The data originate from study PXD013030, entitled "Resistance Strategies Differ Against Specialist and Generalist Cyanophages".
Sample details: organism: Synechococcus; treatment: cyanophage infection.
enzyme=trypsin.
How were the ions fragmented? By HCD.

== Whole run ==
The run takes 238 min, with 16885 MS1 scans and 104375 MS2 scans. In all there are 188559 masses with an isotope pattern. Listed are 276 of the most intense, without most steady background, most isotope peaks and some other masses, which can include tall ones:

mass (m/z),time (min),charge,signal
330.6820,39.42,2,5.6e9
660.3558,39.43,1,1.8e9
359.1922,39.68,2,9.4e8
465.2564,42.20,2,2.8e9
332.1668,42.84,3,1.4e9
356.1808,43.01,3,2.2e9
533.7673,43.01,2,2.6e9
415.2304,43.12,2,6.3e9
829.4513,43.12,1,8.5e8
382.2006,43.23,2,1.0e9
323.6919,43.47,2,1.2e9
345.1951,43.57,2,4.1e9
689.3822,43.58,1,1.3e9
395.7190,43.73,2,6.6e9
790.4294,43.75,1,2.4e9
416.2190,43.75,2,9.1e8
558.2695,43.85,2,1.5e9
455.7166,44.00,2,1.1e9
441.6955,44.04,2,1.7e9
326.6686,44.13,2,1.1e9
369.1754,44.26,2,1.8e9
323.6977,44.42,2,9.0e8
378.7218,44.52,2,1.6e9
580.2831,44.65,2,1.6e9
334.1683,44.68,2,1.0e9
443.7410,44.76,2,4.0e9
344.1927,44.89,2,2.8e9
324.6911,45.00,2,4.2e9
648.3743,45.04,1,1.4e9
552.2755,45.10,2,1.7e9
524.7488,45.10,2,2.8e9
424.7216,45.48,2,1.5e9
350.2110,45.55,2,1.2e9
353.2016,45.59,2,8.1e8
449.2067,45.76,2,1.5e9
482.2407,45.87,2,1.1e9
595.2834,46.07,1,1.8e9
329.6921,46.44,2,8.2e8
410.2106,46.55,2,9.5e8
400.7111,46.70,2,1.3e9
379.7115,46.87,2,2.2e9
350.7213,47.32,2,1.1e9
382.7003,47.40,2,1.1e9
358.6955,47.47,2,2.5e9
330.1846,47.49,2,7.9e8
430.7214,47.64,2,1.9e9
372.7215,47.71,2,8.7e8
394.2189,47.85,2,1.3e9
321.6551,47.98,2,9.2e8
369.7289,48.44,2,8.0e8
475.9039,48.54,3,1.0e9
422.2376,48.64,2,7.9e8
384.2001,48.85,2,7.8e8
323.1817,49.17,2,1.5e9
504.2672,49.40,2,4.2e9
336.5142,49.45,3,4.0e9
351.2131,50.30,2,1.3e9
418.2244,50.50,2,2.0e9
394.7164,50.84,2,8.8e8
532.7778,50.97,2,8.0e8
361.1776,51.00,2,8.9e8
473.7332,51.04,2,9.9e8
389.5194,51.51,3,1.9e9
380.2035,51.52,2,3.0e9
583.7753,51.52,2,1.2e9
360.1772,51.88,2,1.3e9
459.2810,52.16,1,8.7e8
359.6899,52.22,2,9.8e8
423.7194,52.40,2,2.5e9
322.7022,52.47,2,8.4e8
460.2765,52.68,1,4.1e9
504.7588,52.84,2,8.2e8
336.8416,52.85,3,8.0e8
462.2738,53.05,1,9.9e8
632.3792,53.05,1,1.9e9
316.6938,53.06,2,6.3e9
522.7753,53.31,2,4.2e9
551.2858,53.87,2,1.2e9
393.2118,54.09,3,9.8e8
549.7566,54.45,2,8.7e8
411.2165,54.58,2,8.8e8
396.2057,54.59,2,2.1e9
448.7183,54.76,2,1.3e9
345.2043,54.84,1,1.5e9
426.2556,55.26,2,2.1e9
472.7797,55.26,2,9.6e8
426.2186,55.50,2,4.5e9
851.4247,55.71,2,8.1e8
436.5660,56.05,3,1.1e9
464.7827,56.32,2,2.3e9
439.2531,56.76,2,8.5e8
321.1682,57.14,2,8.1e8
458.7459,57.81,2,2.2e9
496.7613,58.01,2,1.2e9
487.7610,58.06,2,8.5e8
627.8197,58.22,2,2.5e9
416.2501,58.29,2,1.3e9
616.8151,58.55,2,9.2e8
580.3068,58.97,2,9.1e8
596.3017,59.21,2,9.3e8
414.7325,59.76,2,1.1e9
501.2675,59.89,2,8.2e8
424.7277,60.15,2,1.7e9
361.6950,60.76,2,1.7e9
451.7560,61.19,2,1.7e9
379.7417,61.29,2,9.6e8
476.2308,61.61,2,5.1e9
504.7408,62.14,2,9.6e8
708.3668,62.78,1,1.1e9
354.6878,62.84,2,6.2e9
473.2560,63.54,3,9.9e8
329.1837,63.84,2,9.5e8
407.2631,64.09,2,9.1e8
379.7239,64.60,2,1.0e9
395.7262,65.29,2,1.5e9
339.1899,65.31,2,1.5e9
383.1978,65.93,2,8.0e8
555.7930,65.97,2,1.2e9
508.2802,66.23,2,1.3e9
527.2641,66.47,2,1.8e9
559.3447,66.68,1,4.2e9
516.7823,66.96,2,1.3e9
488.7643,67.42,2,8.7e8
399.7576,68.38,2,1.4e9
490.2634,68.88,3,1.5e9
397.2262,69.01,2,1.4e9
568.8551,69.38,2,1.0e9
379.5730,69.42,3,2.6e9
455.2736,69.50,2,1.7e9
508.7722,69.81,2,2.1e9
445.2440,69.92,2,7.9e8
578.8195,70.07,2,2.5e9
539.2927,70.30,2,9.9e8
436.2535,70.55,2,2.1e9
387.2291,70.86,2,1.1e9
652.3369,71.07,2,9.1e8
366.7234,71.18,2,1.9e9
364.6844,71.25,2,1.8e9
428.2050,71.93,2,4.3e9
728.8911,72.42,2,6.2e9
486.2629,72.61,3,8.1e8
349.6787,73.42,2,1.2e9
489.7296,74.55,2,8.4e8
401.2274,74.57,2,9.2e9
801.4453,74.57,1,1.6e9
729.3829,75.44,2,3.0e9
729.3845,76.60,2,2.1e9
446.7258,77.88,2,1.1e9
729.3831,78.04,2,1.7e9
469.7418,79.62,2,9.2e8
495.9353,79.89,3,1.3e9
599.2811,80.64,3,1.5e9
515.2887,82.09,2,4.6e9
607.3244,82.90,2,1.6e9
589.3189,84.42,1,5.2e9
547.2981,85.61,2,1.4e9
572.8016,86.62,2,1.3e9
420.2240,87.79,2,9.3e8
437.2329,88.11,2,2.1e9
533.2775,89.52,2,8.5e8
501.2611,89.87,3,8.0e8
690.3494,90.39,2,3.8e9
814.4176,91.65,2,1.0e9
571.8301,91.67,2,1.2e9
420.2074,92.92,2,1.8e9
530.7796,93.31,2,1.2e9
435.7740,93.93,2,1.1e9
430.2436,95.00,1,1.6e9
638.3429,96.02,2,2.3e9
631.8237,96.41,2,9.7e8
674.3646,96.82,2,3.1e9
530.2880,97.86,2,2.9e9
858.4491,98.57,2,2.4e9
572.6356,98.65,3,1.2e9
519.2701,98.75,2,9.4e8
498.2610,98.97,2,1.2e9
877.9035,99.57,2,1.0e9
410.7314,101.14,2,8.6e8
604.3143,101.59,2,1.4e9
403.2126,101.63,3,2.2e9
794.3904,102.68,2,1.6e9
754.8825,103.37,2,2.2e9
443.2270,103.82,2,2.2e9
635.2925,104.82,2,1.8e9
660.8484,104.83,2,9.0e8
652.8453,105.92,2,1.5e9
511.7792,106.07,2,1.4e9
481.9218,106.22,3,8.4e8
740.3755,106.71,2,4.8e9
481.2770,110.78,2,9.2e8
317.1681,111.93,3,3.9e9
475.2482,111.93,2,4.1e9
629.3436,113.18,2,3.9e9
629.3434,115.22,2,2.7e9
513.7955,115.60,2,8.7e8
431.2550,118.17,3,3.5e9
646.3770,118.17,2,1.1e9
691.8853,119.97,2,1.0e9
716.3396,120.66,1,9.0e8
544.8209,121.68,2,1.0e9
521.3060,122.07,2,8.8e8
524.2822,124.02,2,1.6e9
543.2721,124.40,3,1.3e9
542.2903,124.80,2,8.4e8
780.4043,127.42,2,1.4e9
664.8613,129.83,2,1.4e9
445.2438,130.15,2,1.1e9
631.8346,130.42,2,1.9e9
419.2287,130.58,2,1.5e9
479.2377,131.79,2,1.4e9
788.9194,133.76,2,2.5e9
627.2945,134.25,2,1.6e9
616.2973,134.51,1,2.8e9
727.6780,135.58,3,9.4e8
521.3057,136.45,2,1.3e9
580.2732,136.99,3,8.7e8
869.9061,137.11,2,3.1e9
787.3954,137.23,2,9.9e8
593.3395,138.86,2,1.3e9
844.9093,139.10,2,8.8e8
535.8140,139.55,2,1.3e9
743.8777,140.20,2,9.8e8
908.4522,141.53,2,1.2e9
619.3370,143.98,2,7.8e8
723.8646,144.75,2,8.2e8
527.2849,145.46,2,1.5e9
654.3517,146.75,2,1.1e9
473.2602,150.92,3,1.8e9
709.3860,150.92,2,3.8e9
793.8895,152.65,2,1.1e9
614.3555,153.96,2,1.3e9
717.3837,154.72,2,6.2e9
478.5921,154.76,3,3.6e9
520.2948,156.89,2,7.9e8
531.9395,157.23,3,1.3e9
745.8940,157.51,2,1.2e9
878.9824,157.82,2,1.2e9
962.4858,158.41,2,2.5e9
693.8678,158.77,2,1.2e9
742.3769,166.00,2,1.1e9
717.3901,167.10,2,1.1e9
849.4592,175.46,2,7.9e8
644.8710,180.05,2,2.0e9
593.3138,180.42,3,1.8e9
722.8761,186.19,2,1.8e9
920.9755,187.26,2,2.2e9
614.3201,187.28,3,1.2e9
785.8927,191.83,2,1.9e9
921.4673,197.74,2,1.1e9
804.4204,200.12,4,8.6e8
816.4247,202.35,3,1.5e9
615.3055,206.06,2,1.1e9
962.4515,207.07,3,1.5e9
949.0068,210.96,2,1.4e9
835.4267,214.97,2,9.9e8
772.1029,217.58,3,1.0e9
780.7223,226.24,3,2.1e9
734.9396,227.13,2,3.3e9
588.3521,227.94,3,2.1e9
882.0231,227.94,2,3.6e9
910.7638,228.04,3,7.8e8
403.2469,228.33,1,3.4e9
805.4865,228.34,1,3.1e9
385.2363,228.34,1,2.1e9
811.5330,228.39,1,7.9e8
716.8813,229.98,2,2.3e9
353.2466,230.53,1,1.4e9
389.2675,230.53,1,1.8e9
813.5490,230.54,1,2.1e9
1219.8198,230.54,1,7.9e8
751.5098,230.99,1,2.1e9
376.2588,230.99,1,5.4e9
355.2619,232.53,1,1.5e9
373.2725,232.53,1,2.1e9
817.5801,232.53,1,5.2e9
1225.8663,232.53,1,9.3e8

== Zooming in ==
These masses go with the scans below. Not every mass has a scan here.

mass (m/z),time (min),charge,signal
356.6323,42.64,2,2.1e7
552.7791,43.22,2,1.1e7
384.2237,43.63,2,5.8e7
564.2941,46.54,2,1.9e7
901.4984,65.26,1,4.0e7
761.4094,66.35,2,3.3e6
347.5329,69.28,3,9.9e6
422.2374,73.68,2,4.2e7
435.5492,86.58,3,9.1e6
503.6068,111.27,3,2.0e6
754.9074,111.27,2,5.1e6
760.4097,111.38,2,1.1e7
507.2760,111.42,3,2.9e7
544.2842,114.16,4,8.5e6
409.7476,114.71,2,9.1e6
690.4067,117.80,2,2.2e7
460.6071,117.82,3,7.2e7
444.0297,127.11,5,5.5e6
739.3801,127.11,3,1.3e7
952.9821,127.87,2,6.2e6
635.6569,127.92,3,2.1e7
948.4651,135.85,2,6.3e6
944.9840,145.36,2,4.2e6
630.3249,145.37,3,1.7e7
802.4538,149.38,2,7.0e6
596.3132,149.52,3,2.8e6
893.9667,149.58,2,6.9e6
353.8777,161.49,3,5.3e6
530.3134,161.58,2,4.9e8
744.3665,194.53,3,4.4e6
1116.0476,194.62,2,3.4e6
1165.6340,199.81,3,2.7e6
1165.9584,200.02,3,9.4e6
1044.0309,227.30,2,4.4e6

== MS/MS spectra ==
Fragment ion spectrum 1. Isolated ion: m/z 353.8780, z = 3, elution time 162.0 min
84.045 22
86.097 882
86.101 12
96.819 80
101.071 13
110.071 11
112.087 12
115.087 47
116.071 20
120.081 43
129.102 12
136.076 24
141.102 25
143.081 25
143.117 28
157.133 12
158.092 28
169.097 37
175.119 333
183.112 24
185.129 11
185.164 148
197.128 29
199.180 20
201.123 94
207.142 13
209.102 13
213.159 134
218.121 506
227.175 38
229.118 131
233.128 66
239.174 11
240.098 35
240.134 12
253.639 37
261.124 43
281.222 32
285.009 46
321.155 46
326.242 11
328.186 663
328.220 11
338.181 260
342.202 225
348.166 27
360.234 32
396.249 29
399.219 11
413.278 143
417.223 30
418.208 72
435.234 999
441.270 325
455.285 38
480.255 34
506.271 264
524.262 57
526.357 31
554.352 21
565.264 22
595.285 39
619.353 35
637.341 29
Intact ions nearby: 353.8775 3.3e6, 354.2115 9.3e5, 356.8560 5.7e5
Top candidate: VIDLLAPYR (99%)
Fragment ions: y1 +R 175.12; y2 +Y 338.18; y3 +P 435.23; y3++ 218.12; y4 +A 506.27; y4++ 253.64; y5 +L 619.35; b2 +VI 213.16; b3 +D 328.19; b4 +L 441.27; b5 +L 554.35; y1-NH3 158.09; y2-NH3 321.16; y3-H2O 417.22; y3-NH3 418.21; a2 185.16; a4 413.28; a5 526.36; AP-CO internal 141.10; LA-CO internal 157.13; AP internal 169.10; LA internal 185.13; LL-CO internal 199.18; ID-CO internal 201.12; LL internal 227.18; ID internal 229.12; PY-CO internal 233.13; PY internal 261.12; IDL internal 342.20; IDLL internal 455.29; immonium L/I 86.10; immonium R-NH3 112.09; immonium Y 136.08

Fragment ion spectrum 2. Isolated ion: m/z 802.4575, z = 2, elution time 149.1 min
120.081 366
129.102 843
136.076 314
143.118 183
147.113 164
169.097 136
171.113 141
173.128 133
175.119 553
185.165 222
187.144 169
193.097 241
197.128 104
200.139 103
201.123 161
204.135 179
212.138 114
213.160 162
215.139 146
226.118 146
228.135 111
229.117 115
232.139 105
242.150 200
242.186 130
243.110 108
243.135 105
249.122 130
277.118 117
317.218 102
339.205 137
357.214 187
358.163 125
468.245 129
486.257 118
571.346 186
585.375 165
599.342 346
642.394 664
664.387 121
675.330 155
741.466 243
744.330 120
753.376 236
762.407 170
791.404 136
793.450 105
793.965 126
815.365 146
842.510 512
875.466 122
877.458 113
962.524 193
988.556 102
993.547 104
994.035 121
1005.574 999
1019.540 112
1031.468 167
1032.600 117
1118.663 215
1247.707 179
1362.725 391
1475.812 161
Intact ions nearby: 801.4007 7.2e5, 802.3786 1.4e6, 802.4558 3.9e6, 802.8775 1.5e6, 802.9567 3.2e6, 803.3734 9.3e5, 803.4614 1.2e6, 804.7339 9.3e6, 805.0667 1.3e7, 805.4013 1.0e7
Top candidate: KLDEIYTVGPITVR (99%)
Fragment ions: y1 +R 175.12; y5 585.38; y6 +G 642.39; y7 +V 741.47; y8 +T 842.51; y9 +Y 1005.57; y10 +I 1118.66; y11 +E 1247.71; y12 +D 1362.73; y13 +L 1475.81; b2 +KL 242.19; b3 +D 357.21; b4 +E 486.26; b5 +I 599.34; b6 +Y 762.41; b8 +TV 962.52; b9 +G 1019.54; y9-NH3 988.56; b3-H2O 339.21; b4-H2O 468.25; a5 571.35; prec-H2O++ 793.45; TV-CO internal 173.13; IT-CO internal 187.14; IT-H2O internal 197.13; TV internal 201.12; IT internal 215.14; LD internal 229.12; EI internal 243.14; LDE internal 358.16; immonium Y 136.08

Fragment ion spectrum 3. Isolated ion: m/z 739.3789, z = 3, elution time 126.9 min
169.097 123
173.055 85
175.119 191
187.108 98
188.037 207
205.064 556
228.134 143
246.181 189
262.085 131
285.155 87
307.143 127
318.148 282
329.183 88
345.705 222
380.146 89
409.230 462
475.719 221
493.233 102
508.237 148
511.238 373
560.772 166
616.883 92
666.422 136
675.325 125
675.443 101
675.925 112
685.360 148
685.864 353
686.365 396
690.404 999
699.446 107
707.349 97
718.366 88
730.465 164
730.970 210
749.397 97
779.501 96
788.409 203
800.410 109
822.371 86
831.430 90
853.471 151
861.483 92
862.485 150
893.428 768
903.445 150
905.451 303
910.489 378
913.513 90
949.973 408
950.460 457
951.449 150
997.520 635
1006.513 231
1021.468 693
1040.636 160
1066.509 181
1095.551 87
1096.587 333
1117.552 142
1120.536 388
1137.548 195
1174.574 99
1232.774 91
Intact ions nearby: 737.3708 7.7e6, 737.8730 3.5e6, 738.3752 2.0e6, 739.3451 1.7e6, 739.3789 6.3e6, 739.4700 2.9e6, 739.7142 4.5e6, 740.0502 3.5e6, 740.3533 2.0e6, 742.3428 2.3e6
Top candidate: AGIHNDVDAGAVVSGYPAIPHR (99%)
Fragment ions: y1 +R 175.12; y3 +PH 409.23; y6 +PAI 690.40; y6++ 345.71; y7 +Y 853.47; y8 +G 910.49; y9 +S 997.52; y10 +V 1096.59; b7 707.35; b8 +D 822.37; b10++ +AG 475.72; b11 +A 1021.47; b11++ 511.24; b12 +V 1120.54; b12++ 560.77; PA internal 169.10; VS internal 187.11; GAV internal 228.13

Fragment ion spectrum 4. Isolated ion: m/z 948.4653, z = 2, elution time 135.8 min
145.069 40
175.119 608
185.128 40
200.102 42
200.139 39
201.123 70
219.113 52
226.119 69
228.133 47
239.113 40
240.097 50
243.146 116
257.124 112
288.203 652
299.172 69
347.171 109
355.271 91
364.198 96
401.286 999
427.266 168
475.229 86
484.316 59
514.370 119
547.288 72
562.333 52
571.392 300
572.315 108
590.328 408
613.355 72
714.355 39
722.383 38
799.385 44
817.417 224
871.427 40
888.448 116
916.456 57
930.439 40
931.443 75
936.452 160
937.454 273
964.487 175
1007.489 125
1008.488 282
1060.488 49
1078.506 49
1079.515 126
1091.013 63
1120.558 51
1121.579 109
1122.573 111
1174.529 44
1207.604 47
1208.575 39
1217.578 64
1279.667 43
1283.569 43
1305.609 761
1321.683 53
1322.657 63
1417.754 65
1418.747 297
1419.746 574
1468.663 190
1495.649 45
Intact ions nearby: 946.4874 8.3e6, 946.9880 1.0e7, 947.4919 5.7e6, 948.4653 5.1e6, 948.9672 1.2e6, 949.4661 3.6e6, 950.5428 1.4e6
Top candidate: KLLEEGM(+15.99)AGDNC(+47.98)GLLLR (90%)
Fragment ions: y1 +R 175.12; y2 +L 288.20; y3 +L 401.29; y4 +L 514.37; y5 +G 571.39; y6 +C(+47.98) 722.38; y10 1079.52; y12 +GM(+15.99) 1283.57; b3 +KLL 355.27; b4 +E 484.32; b5 +E 613.36; b7 +GM(+15.99) 817.42; b8 +A 888.45; b10 +GD 1060.49; b11 +N 1174.53; b14 +C(+47.98)GL 1495.65; b8-NH3 871.43

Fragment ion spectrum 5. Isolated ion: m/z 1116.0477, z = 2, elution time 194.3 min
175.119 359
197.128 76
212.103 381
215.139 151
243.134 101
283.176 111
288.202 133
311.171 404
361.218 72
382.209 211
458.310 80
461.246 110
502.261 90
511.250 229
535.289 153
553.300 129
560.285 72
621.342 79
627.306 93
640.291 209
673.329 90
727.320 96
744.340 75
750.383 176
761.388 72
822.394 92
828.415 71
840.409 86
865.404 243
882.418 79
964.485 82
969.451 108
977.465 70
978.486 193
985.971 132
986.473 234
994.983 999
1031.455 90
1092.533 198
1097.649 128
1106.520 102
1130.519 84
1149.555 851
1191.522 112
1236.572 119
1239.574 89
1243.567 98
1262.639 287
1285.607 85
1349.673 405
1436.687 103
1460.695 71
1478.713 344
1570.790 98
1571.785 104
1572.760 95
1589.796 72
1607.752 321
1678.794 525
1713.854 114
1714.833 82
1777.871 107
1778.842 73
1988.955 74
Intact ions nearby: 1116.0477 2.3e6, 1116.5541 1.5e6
Top candidate: EIPNVAEESLGNLDEM(+31.99)GIIR (90%)
Fragment ions: y1 +R 175.12; y2 +I 288.20; y4 +GI 458.31; y5 +M(+31.99) 621.34; y6 +E 750.38; y7 +D 865.40; y8 +L 978.49; y9 +N 1092.53; y10 +G 1149.56; y11 +L 1262.64; y12 +S 1349.67; y13 +E 1478.71; y14 +E 1607.75; y15 +A 1678.79; y16 +V 1777.87; y18 +PN 1988.96; y18++ 994.98; b2 +EI 243.13; b5 +PNV 553.30; b8 +AEE 882.42; b9 +S 969.45; y13-H2O 1460.70; y18-H2O++ 985.97; y18-NH3++ 986.47; b5-H2O 535.29; b12-NH3 1236.57; a2 215.14; PN internal 212.10; PNV internal 311.17; PNVA internal 382.21; PNVAE internal 511.25; PNVAEE internal 640.29

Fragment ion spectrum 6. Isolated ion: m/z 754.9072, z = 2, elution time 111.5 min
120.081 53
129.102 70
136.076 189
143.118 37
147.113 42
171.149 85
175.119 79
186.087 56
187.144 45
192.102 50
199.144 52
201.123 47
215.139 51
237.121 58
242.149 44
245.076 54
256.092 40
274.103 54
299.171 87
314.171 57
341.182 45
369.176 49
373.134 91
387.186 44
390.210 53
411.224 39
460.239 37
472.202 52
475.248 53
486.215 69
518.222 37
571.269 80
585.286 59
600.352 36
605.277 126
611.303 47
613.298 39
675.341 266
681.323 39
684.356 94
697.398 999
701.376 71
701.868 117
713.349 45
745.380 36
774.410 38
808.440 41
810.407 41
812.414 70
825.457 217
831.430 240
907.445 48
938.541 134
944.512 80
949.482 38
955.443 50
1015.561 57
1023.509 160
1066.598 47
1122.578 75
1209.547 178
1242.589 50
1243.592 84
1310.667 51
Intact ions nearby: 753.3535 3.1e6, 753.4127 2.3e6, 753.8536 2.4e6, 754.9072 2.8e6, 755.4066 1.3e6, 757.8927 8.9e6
Top candidate: VVDEQLQPPLGTGR (99%)
Fragment ions: y1 +R 175.12; y4 +GTG 390.21; y6 +PL 600.35; y7 +P 697.40; y8 +Q 825.46; y9 +L 938.54; y10 +Q 1066.60; y12 +DE 1310.67; b2 +VV 199.14; b3 +D 314.17; b5 +EQ 571.27; b6 +L 684.36; b7 +Q 812.41; a2 171.15; DEQ internal 373.13; VDEQ internal 472.20

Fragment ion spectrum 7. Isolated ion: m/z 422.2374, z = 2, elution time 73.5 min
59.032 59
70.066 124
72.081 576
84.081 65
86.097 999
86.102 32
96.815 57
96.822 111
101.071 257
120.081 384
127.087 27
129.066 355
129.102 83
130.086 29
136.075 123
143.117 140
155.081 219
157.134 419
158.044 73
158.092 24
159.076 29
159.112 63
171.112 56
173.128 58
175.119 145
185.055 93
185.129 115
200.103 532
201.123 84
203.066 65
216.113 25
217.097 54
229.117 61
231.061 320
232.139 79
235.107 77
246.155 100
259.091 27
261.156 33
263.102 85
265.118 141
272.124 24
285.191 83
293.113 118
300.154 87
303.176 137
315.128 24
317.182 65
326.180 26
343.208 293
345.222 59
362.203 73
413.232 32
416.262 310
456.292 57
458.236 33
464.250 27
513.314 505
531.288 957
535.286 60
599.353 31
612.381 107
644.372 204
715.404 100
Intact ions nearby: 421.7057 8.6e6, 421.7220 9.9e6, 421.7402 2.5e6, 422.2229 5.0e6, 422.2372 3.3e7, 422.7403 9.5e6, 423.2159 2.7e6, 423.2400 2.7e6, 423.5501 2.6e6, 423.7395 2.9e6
Top candidate: QALDQIR (98%)
Fragment ions: y1 +R 175.12; y3 +QI 416.26; y4 +D 531.29; y5 +L 644.37; y6 +A 715.40; b2 +QA 200.10; y1-NH3 158.09; a1 101.07; a3 285.19; prec-H2O++ 413.23; ALD internal 300.15; immonium L/I 86.10

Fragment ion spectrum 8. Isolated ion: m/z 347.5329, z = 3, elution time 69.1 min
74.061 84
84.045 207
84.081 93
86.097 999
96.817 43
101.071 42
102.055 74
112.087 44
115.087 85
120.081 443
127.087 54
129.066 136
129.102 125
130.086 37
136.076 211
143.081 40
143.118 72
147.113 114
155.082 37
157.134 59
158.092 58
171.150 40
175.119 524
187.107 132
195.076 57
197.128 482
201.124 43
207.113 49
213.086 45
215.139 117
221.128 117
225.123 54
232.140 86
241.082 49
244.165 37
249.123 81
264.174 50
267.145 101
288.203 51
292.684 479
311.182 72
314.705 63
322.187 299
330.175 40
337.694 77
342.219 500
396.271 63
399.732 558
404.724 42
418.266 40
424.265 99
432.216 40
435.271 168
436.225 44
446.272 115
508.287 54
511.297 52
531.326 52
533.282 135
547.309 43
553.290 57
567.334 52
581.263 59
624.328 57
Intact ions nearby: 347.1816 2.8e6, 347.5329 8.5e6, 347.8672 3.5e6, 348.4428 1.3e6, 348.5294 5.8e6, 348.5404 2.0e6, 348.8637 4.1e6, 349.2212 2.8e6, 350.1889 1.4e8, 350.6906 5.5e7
Top candidate: EIDVGPVRR (99%)
Fragment ions: y1 +R 175.12; y4++ +PVR 264.17; y5++ +G 292.68; y6++ +V 342.22; y7++ +D 399.73; y1-NH3 158.09; y5-NH3 567.33; b2-H2O 225.12; a1 102.06; a2 215.14; GP-CO internal 127.09; GP internal 155.08; PV internal 197.13; immonium E-H2O 84.05; immonium L/I 86.10; immonium R-NH3 112.09

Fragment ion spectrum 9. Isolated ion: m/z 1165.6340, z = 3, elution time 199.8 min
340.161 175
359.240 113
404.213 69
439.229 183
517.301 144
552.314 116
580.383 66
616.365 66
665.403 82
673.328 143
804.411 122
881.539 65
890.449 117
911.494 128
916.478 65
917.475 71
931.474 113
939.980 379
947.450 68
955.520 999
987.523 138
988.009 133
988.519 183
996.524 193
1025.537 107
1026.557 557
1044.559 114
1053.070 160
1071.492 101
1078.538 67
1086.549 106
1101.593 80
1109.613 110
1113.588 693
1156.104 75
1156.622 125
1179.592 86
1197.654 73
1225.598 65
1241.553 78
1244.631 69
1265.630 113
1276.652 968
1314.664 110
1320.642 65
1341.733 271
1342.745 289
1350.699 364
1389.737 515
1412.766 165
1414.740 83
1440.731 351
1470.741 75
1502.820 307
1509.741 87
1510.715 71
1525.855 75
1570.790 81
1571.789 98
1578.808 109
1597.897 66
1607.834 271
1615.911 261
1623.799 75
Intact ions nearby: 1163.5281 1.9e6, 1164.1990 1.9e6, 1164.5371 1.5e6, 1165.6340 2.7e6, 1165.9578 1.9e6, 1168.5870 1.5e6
Top candidate: AGLKPLTSINSDNEPQNVLLIYSAPNQVLEQK as its M+1 isotope (90%)
Fragment ions: y3 +EQK 404.21; y4 +L 517.30; y5 +V 616.37; y8 +PNQ 955.52; y9 +A 1026.56; y10 +S 1113.59; y11 +Y 1276.65; y12 +I 1389.74; y13 +L 1502.82; y14 +L 1615.91; b6 580.38; b9 +TSI 881.54; b12 +NSD 1197.65; b14 +NE 1440.73; b17++ +PQN 890.45; b18++ +V 939.98; b19++ +L 996.52; b20++ +L 1053.07; b21++ +I 1109.61; y14-H2O 1597.90; b18-NH3++ 931.47; b19-H2O++ 987.52; b19-NH3++ 988.01; b20-NH3++ 1044.56; PQN internal 340.16; PQNV internal 439.23; PQNVL internal 552.31; b19-NH3++ 13C 988.52

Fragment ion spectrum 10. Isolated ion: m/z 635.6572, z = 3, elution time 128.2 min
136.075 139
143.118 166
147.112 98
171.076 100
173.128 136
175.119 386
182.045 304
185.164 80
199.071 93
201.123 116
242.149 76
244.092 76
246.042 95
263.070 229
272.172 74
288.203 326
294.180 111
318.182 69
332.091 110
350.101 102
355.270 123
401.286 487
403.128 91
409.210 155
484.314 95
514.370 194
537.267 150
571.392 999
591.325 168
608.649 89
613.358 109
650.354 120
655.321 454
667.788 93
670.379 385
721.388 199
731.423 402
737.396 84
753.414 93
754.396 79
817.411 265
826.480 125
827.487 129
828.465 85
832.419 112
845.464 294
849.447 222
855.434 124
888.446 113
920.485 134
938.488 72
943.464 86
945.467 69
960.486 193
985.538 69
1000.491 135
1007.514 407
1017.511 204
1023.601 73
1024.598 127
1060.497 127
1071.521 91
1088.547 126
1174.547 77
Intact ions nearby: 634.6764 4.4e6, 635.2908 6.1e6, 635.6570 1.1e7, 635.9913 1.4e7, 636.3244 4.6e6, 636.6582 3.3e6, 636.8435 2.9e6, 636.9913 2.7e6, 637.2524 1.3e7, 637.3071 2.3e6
Against scan 4, the neutral mass is about 9.03 Da heavier. The peaks in common include that scan's b8, b10, b11, y1, y2, y3, y4 and y5. Shifted by that mass: scan 4's y6 to 731.42, y10 to 1088.55.
Top candidate: KLLEEGM(+15.99)AGDNC(+57.02)GLLLR (99%)
Fragment ions: y1 +R 175.12; y2 +L 288.20; y3 +L 401.29; y4 +L 514.37; y5 +G 571.39; y6 +C(+57.02) 731.42; y7 +N 845.46; y8 +D 960.49; y9 +G 1017.51; y10 +A 1088.55; b3 +KLL 355.27; b4 +E 484.31; b5 +E 613.36; b6 +G 670.38; b7 +M(+15.99) 817.41; b7++ 409.21; b8 +A 888.45; b9 +G 945.47; b10 +D 1060.50; b11 +N 1174.55; b12++ +C(+57.02) 667.79; y8-NH3 943.46; y9-NH3 1000.49; y10-NH3 1071.52; b7-CH4SO 753.41; AGD internal 244.09

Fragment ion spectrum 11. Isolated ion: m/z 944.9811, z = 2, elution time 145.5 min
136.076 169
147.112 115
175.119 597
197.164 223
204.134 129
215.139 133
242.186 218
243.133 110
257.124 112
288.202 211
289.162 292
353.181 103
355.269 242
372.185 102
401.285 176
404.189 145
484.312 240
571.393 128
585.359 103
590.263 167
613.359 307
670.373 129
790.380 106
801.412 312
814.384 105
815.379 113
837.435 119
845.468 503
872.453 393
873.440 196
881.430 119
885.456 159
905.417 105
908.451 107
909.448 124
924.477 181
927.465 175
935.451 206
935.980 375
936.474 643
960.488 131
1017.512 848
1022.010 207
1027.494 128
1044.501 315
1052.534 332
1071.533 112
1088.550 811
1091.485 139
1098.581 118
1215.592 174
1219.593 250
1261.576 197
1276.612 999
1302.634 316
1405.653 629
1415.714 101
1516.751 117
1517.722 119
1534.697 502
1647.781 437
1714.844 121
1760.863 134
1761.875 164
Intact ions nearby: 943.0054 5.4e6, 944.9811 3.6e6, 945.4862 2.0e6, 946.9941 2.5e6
Relative to scan 10, the neutral mass is about 16.00 Da lighter. Recurring here: scan 10's y1, y2, y3, y5, y7, y8, y9 and y10. Shifted by that mass: scan 10's b7 to 801.41, b8 to 872.45, b10 to 1044.50.
Top candidate: KLLEEGMAGDNC(+57.02)GLLLR (99%)
Fragment ions: y1 +R 175.12; y2 +L 288.20; y3 +L 401.29; y5 +GL 571.39; y7 +NC(+57.02) 845.47; y8 +D 960.49; y9 +G 1017.51; y10 +A 1088.55; y11 +M 1219.59; y12 +G 1276.61; y13 +E 1405.65; y14 +E 1534.70; y15 +L 1647.78; y16 +L 1760.86; b2 +KL 242.19; b3 +L 355.27; b4 +E 484.31; b5 +E 613.36; b6 +G 670.37; b7 +M 801.41; b8 +A 872.45; b10 +GD 1044.50; b16 1714.84; y10-NH3 1071.53; a5 585.36; prec-H2O++ 935.98; prec-NH3++ 936.47; LE-CO internal 215.14; LE internal 243.13; y16 13C 1761.88

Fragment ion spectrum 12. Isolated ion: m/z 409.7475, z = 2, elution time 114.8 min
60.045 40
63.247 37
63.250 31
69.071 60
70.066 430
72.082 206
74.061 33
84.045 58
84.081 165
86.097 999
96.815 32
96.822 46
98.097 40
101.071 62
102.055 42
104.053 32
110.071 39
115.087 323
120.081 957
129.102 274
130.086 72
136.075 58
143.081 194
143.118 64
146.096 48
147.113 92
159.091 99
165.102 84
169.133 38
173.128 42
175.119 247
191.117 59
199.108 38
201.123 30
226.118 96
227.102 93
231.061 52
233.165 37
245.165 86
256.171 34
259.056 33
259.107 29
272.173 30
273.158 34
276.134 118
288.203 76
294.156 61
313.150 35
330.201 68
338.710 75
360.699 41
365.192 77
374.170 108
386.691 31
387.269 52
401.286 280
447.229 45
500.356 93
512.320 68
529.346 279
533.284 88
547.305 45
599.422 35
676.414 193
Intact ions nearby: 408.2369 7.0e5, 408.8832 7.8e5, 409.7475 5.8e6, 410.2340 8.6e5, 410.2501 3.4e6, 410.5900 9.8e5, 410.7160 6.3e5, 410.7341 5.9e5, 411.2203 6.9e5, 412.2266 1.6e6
Top candidate: AAFQLIR (95%)
Fragment ions: y1 +R 175.12; y2 +I 288.20; y3 +L 401.29; y4 +Q 529.35; y5 +F 676.41; y5++ 338.71; b2 +AA 143.08; y4-NH3 512.32; y5-NH3++ 330.20; a2 115.09; FQ internal 276.13; immonium Q-NH3 84.05; immonium L/I 86.10; immonium Q 101.07; immonium F 120.08

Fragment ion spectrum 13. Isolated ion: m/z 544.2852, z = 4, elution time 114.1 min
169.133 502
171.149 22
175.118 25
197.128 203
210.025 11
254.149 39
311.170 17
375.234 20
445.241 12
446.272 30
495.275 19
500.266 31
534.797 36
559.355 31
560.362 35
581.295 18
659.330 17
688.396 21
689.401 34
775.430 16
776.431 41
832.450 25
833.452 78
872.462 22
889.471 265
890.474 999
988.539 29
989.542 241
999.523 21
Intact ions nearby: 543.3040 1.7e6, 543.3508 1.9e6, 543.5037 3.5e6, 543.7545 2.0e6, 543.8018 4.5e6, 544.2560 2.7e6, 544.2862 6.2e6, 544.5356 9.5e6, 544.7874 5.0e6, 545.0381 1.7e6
Top candidate: VVAYHEVGHAIVGHLM(+15.99)PGGSK (60%)
Fragment ions: y5 445.24; y17+++ 581.30; y19+++ +AY 659.33; a2 171.15

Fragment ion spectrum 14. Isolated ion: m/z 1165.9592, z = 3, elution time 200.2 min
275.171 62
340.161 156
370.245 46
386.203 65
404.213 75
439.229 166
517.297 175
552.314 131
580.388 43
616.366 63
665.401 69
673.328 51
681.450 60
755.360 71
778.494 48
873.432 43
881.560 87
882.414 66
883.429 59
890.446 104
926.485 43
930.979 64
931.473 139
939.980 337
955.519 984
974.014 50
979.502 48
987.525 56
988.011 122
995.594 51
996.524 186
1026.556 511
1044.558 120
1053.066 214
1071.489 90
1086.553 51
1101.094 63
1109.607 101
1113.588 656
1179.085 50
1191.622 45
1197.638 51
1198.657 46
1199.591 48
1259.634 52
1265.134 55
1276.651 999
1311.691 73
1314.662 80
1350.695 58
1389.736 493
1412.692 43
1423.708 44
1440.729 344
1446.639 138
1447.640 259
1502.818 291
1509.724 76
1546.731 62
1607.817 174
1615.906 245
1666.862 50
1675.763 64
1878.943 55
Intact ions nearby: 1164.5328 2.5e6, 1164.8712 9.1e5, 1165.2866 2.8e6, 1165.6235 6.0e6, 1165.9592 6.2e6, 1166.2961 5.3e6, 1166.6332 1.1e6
Top candidate: AGLKPLTSINSDNEPQNVLLIYSAPNQVLEQK as its M+2 isotope (99%)
Fragment ions: y2 +QK 275.17; y3 +E 404.21; y4 +L 517.30; y5 +V 616.37; y8 +PNQ 955.52; y9 +A 1026.56; y10 +S 1113.59; y11 +Y 1276.65; y12 +I 1389.74; y13 +L 1502.82; y14 +L 1615.91; b4 370.25; b10 995.59; b12 +SD 1197.64; b13 +N 1311.69; b14 +E 1440.73; b17++ +PQN 890.45; b18 +V 1878.94; b18++ 939.98; b19++ +L 996.52; b20++ +L 1053.07; b21++ +I 1109.61; y3-H2O 386.20; y11-NH3 1259.63; b14-NH3 1423.71; b18-H2O++ 930.98; b18-NH3++ 931.47; b19-H2O++ 987.53; b19-NH3++ 988.01; b20-NH3++ 1044.56; b21-NH3++ 1101.09; PQN internal 340.16; PQNV internal 439.23; PQNVL internal 552.31; PQNVLL internal 665.40

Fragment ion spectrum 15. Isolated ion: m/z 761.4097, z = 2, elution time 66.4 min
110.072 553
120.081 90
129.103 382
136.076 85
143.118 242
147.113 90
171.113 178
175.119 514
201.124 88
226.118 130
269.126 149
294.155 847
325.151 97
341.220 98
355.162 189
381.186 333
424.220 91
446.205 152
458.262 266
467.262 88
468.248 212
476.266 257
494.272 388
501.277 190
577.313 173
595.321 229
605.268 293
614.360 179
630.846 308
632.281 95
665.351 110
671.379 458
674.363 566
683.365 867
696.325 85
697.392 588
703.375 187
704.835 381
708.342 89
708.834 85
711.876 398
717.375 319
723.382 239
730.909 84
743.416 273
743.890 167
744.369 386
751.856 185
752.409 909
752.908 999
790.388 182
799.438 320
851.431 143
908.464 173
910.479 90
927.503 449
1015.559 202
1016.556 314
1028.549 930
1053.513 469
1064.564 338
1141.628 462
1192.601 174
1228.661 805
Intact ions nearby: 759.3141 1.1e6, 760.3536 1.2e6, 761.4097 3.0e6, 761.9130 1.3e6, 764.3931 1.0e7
Top candidate: VGHSLTQQGRPVSGV (99%)
Fragment ions: y5 458.26; y6 +R 614.36; y7 +G 671.38; y8 +Q 799.44; y9 +Q 927.50; y10 +T 1028.55; y11 +L 1141.63; y12 +S 1228.66; y13++ +H 683.37; y14++ +G 711.88; b3 +VGH 294.16; b4 +S 381.19; b5 +L 494.27; b6 +T 595.32; b7 +Q 723.38; b8 +Q 851.43; b9 +G 908.46; b10 +R 1064.56; b12++ +PV 630.85; b13++ +S 674.36; y9-NH3 910.48; y14-NH3++ 703.38; b5-H2O 476.27; b6-H2O 577.31; b13-H2O++ 665.35; a2 129.10; prec-H2O++ 752.41; prec-NH3++ 752.91; SL internal 201.12; immonium H 110.07

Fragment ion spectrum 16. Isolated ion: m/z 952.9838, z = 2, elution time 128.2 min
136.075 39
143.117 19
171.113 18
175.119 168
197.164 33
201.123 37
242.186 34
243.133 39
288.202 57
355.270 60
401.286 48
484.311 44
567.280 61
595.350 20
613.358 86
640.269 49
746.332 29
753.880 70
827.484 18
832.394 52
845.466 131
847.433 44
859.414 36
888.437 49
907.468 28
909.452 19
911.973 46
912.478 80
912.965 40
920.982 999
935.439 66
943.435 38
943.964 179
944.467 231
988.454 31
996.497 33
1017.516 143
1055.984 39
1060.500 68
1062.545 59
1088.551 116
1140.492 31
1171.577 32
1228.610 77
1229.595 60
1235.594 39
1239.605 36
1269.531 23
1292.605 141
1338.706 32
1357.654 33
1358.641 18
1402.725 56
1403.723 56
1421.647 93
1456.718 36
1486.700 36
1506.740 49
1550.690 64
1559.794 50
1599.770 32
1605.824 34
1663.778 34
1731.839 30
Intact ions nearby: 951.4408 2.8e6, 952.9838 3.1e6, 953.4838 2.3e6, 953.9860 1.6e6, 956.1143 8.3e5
Same neutral mass as scan 10, in a different charge state and at about the same time. Recurring here: scan 10's b5, b10, y1, y2, y3, y7, y9 and y10.
Top candidate: KLLEEGM(+15.99)AGDNC(+57.02)GLLLR (99%)
Fragment ions: y1 +R 175.12; y2 +L 288.20; y3 +L 401.29; y7 845.47; y9 +GD 1017.52; y10 +A 1088.55; y11 +M(+15.99) 1235.59; y12 +G 1292.61; y13 +E 1421.65; y14 +E 1550.69; y15 +L 1663.78; y15++ 832.39; b2 +KL 242.19; b3 +L 355.27; b4 +E 484.31; b5 +E 613.36; b10 1060.50; y12-CH4SO 1228.61; y13-CH4SO 1357.65; y14-CH4SO 1486.70; y15-CH4SO 1599.77; b5-H2O 595.35; b10-CH4SO 996.50; prec-CH4SO++ 920.98; prec-H2O++ 943.96; prec-NH3++ 944.47; GL-CO internal 143.12; GL internal 171.11; LE internal 243.13

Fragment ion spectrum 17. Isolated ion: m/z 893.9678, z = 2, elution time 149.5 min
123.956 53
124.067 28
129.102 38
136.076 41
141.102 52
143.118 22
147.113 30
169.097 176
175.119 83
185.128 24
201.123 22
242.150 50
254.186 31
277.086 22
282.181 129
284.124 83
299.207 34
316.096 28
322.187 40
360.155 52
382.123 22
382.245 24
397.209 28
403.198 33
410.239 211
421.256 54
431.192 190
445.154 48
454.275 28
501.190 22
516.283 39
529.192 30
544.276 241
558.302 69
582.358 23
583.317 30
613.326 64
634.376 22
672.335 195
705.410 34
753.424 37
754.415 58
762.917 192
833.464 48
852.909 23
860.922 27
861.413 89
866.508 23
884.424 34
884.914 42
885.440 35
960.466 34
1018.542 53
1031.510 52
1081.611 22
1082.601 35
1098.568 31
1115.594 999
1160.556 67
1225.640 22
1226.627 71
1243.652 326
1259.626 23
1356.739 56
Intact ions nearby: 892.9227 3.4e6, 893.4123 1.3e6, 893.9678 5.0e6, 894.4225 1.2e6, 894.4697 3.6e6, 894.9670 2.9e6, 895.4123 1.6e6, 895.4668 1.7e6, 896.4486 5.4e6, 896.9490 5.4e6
Top candidate: FDPAIQPGQQANVVFR (99%)
Fragment ions: y1 +R 175.12; y2 +F 322.19; y3 +V 421.26; y6 +ANV 705.41; y7 +Q 833.46; y9 +GQ 1018.54; y10 +P 1115.59; y10++ 558.30; y11 +Q 1243.65; y12 +I 1356.74; y14++ +PA 762.92; b3 +FDP 360.16; b4 +A 431.19; b5 +I 544.28; b6 +Q 672.34; y10-NH3 1098.57; y11-NH3 1226.63; a4 403.20; a5 516.28; PA-CO internal 141.10; PA internal 169.10; AI internal 185.13; IQ internal 242.15; PAI internal 282.18; DPA internal 284.12; DPAI internal 397.21; PAIQ internal 410.24

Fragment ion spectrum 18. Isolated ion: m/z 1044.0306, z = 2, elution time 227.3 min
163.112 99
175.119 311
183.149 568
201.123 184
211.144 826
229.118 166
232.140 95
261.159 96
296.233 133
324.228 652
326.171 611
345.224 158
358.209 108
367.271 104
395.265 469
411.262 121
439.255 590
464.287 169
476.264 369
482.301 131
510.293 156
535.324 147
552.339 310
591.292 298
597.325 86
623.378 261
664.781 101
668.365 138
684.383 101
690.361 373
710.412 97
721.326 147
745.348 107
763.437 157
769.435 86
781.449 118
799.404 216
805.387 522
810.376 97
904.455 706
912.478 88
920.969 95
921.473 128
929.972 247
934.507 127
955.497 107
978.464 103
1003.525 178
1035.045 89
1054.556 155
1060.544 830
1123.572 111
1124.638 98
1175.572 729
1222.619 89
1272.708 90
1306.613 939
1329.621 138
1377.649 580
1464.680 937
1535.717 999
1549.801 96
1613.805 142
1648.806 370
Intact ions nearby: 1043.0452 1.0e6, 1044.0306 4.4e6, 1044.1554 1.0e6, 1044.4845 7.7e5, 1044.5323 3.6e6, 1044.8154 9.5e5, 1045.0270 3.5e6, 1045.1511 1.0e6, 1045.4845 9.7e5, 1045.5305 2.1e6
Top candidate: DIPIIASAMDGVVDVDMAVR (99%)
Fragment ions: y1 +R 175.12; y3 +AV 345.22; y4 +M 476.26; y5 +D 591.29; y6 +V 690.36; y7 +D 805.39; y8 +V 904.46; y9 +V 1003.53; y10 +G 1060.54; y11 +D 1175.57; y12 +M 1306.61; y13 +A 1377.65; y14 +S 1464.68; y15 +A 1535.72; y16 +I 1648.81; y18++ +PI 929.97; b2 +DI 229.12; b3 +P 326.17; b4 +I 439.26; b5 +I 552.34; b6 +A 623.38; b7 +S 710.41; b8 +A 781.45; b9 +M 912.48; y18-H2O++ 920.97; b8-H2O 763.44; a2 201.12; a4 411.26; IP-CO internal 183.15; IP internal 211.14; IPI internal 324.23; PIIA internal 395.27; PIIAS internal 482.30; y18-H2O++ 13C 921.47

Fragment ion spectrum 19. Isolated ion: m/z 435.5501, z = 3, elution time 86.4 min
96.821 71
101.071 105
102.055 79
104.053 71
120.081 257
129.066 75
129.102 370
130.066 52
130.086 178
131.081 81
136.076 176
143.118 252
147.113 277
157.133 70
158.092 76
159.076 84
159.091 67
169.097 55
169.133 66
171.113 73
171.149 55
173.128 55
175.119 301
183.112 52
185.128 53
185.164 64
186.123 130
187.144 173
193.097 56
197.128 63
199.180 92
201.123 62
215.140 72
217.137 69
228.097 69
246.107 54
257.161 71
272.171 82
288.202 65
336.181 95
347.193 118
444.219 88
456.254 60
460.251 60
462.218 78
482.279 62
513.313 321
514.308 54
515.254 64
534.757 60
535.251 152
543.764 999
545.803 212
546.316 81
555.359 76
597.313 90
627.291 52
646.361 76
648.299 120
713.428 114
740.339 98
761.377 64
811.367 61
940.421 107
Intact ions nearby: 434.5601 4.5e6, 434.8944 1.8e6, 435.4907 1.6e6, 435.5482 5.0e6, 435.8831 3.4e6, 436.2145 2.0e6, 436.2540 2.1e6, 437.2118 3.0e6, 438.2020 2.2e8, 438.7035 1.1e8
Top candidate: (+57.02)-IGANMIWDAEK (50%); alternatively IGANM(+57.02)IWDAEK (15%)
Fragment ions (best match): y1 +K 147.11; y3 +AE 347.19; y4 +D 462.22; y5 +W 648.30; y6 +I 761.38; b1 +(+57.02)-I 171.11; y1-H2O 129.10; y1-NH3 130.09; y2-NH3++ 130.07; a1 143.12; immonium E 102.06; immonium M 104.05; immonium W 159.09

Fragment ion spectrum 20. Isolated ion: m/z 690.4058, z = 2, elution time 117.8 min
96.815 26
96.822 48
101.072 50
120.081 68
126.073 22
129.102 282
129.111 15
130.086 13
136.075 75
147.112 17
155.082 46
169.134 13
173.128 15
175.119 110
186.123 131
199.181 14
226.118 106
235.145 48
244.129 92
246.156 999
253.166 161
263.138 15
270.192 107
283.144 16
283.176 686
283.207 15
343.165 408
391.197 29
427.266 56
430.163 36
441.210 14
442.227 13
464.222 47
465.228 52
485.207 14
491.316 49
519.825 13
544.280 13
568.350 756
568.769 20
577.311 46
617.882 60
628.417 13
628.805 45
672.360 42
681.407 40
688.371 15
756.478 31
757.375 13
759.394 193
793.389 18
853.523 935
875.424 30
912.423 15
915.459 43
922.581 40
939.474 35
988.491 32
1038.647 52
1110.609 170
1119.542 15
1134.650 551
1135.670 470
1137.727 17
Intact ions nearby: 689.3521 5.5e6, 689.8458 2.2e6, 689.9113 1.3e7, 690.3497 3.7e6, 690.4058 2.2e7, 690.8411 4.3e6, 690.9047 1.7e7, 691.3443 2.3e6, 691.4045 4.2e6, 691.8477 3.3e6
Top candidate: IRPVLETLPDAR (90%)
Fragment ions: y1 +R 175.12; y2 +A 246.16; y6 672.36; y10 1110.61; b2 +IR 270.19; b10 1134.65; y4-NH3 441.21; b2-NH3 253.17

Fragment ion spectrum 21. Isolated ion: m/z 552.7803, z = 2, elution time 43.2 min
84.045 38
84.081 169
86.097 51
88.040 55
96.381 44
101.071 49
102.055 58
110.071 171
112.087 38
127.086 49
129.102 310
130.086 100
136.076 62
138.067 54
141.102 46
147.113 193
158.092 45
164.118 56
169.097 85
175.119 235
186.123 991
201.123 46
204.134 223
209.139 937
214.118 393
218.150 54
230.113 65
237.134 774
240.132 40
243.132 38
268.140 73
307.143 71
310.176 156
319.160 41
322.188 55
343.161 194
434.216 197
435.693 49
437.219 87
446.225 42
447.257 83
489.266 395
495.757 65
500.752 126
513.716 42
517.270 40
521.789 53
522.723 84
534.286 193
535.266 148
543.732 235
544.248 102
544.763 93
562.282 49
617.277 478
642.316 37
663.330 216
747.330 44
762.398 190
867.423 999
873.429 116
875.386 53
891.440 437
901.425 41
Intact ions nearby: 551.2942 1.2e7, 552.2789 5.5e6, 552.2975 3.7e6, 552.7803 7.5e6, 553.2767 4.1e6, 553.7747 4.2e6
Top candidate: HVPQAHAGMR as its M+1 isotope (40%)
Fragment ions: y1 +R 175.12; y4 +AGM 434.22; y6 +AH 642.32; y8 +PQ 867.42; b2 +HV 237.13; y1-NH3 158.09; a2 209.14; immonium Q-NH3 84.05; immonium Q 101.07; immonium H 110.07; immonium R-NH3 112.09

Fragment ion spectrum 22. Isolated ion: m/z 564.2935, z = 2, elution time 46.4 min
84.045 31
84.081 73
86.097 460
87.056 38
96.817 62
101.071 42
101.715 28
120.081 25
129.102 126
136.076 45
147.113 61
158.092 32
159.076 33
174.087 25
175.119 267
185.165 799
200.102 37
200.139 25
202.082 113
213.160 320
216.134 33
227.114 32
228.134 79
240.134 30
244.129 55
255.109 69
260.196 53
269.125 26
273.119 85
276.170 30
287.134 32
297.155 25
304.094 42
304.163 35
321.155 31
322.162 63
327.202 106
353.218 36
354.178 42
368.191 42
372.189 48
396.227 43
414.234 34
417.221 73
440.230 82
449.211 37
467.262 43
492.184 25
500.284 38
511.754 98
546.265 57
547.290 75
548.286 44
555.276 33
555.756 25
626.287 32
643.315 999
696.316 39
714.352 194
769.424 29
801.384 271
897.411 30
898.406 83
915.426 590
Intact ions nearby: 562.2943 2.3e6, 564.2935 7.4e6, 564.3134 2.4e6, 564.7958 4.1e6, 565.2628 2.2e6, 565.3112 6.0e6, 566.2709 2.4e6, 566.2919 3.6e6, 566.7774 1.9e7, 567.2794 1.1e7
Top candidate: VINSAPENQR (99%)
Fragment ions: y1 +R 175.12; y3 +NQ 417.22; y4 +E 546.27; y5 +P 643.32; y5++ 322.16; y6 +A 714.35; y7 +S 801.38; y8 +N 915.43; b2 +VI 213.16; b3 +N 327.20; b4 +S 414.23; y1-NH3 158.09; y5-NH3 626.29; y8-H2O 897.41; y8-NH3 898.41; y8-H2O++ 449.21; b4-H2O 396.23; b5-H2O 467.26; a2 185.17; SA internal 159.08; NS-CO internal 174.09; IN-CO internal 200.14; NS internal 202.08; IN internal 228.13; NSA-H2O internal 255.11; NSA internal 273.12; immonium E-H2O 84.05; immonium L/I 86.10; immonium N 87.06; immonium Q 101.07

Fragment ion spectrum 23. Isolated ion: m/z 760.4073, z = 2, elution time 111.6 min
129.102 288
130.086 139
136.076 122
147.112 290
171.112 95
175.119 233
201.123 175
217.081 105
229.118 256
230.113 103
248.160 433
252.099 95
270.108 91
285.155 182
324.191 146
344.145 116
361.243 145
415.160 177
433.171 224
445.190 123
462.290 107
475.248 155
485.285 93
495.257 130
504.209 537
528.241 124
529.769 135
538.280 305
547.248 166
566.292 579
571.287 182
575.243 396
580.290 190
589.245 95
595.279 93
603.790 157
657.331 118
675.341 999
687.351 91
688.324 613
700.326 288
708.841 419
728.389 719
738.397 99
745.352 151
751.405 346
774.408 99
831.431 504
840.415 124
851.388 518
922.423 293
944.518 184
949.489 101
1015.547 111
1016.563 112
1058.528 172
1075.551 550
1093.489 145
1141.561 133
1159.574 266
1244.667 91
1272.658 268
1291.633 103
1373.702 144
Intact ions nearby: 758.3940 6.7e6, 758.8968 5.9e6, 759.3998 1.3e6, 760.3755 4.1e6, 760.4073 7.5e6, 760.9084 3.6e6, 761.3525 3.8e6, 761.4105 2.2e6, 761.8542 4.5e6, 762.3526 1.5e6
Top candidate: TQVRPEEFATLTK (99%)
Fragment ions: y1 +K 147.11; y2 +T 248.16; y3 +L 361.24; y4 +T 462.29; b2 +TQ 230.11; b4 +VR 485.29; b7 +PEE 840.42; b9 +FA 1058.53; b9++ 529.77; b10 +T 1159.57; b10++ 580.29; b11 +L 1272.66; b12 +T 1373.70; b12++ 687.35; y1-H2O 129.10; y1-NH3 130.09; b10-H2O 1141.56; b10-H2O++ 571.29; a11 1244.67; prec-H2O++ 751.41

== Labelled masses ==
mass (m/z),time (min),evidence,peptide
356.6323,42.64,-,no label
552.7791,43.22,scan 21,HVPQAHAGMR as its M+1 isotope (only a guess)
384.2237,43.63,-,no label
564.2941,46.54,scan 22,VINSAPENQR
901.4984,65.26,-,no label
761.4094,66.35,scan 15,VGHSLTQQGRPVSGV
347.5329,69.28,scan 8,EIDVGPVRR
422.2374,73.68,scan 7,QALDQIR
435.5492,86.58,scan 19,(+57.02)-IGANMIWDAEK (uncertain)
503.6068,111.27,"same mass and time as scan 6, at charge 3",VVDEQLQPPLGTGR
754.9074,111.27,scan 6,VVDEQLQPPLGTGR
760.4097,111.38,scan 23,TQVRPEEFATLTK
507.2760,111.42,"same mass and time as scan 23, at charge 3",TQVRPEEFATLTK
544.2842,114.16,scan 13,VVAYHEVGHAIVGHLM(+15.99)PGGSK (uncertain)
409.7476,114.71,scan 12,AAFQLIR
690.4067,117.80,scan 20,IRPVLETLPDAR
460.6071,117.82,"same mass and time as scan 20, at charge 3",IRPVLETLPDAR
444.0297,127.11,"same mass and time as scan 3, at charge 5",AGIHNDVDAGAVVSGYPAIPHR
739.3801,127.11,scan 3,AGIHNDVDAGAVVSGYPAIPHR
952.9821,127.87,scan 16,KLLEEGM(+15.99)AGDNC(+57.02)GLLLR
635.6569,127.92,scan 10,KLLEEGM(+15.99)AGDNC(+57.02)GLLLR
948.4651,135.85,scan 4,KLLEEGM(+15.99)AGDNC(+47.98)GLLLR
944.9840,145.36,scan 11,KLLEEGMAGDNC(+57.02)GLLLR
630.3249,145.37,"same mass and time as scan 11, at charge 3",KLLEEGMAGDNC(+57.02)GLLLR
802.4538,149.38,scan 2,KLDEIYTVGPITVR
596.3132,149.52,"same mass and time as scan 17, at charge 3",FDPAIQPGQQANVVFR
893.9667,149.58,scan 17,FDPAIQPGQQANVVFR
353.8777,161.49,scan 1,VIDLLAPYR
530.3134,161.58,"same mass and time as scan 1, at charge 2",VIDLLAPYR
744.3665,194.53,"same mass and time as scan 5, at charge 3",EIPNVAEESLGNLDEM(+31.99)GIIR
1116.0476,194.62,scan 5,EIPNVAEESLGNLDEM(+31.99)GIIR
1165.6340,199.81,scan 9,AGLKPLTSINSDNEPQNVLLIYSAPNQVLEQK as its M+1 isotope
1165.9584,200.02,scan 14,AGLKPLTSINSDNEPQNVLLIYSAPNQVLEQK as its M+2 isotope
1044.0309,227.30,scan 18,DIPIIASAMDGVVDVDMAVR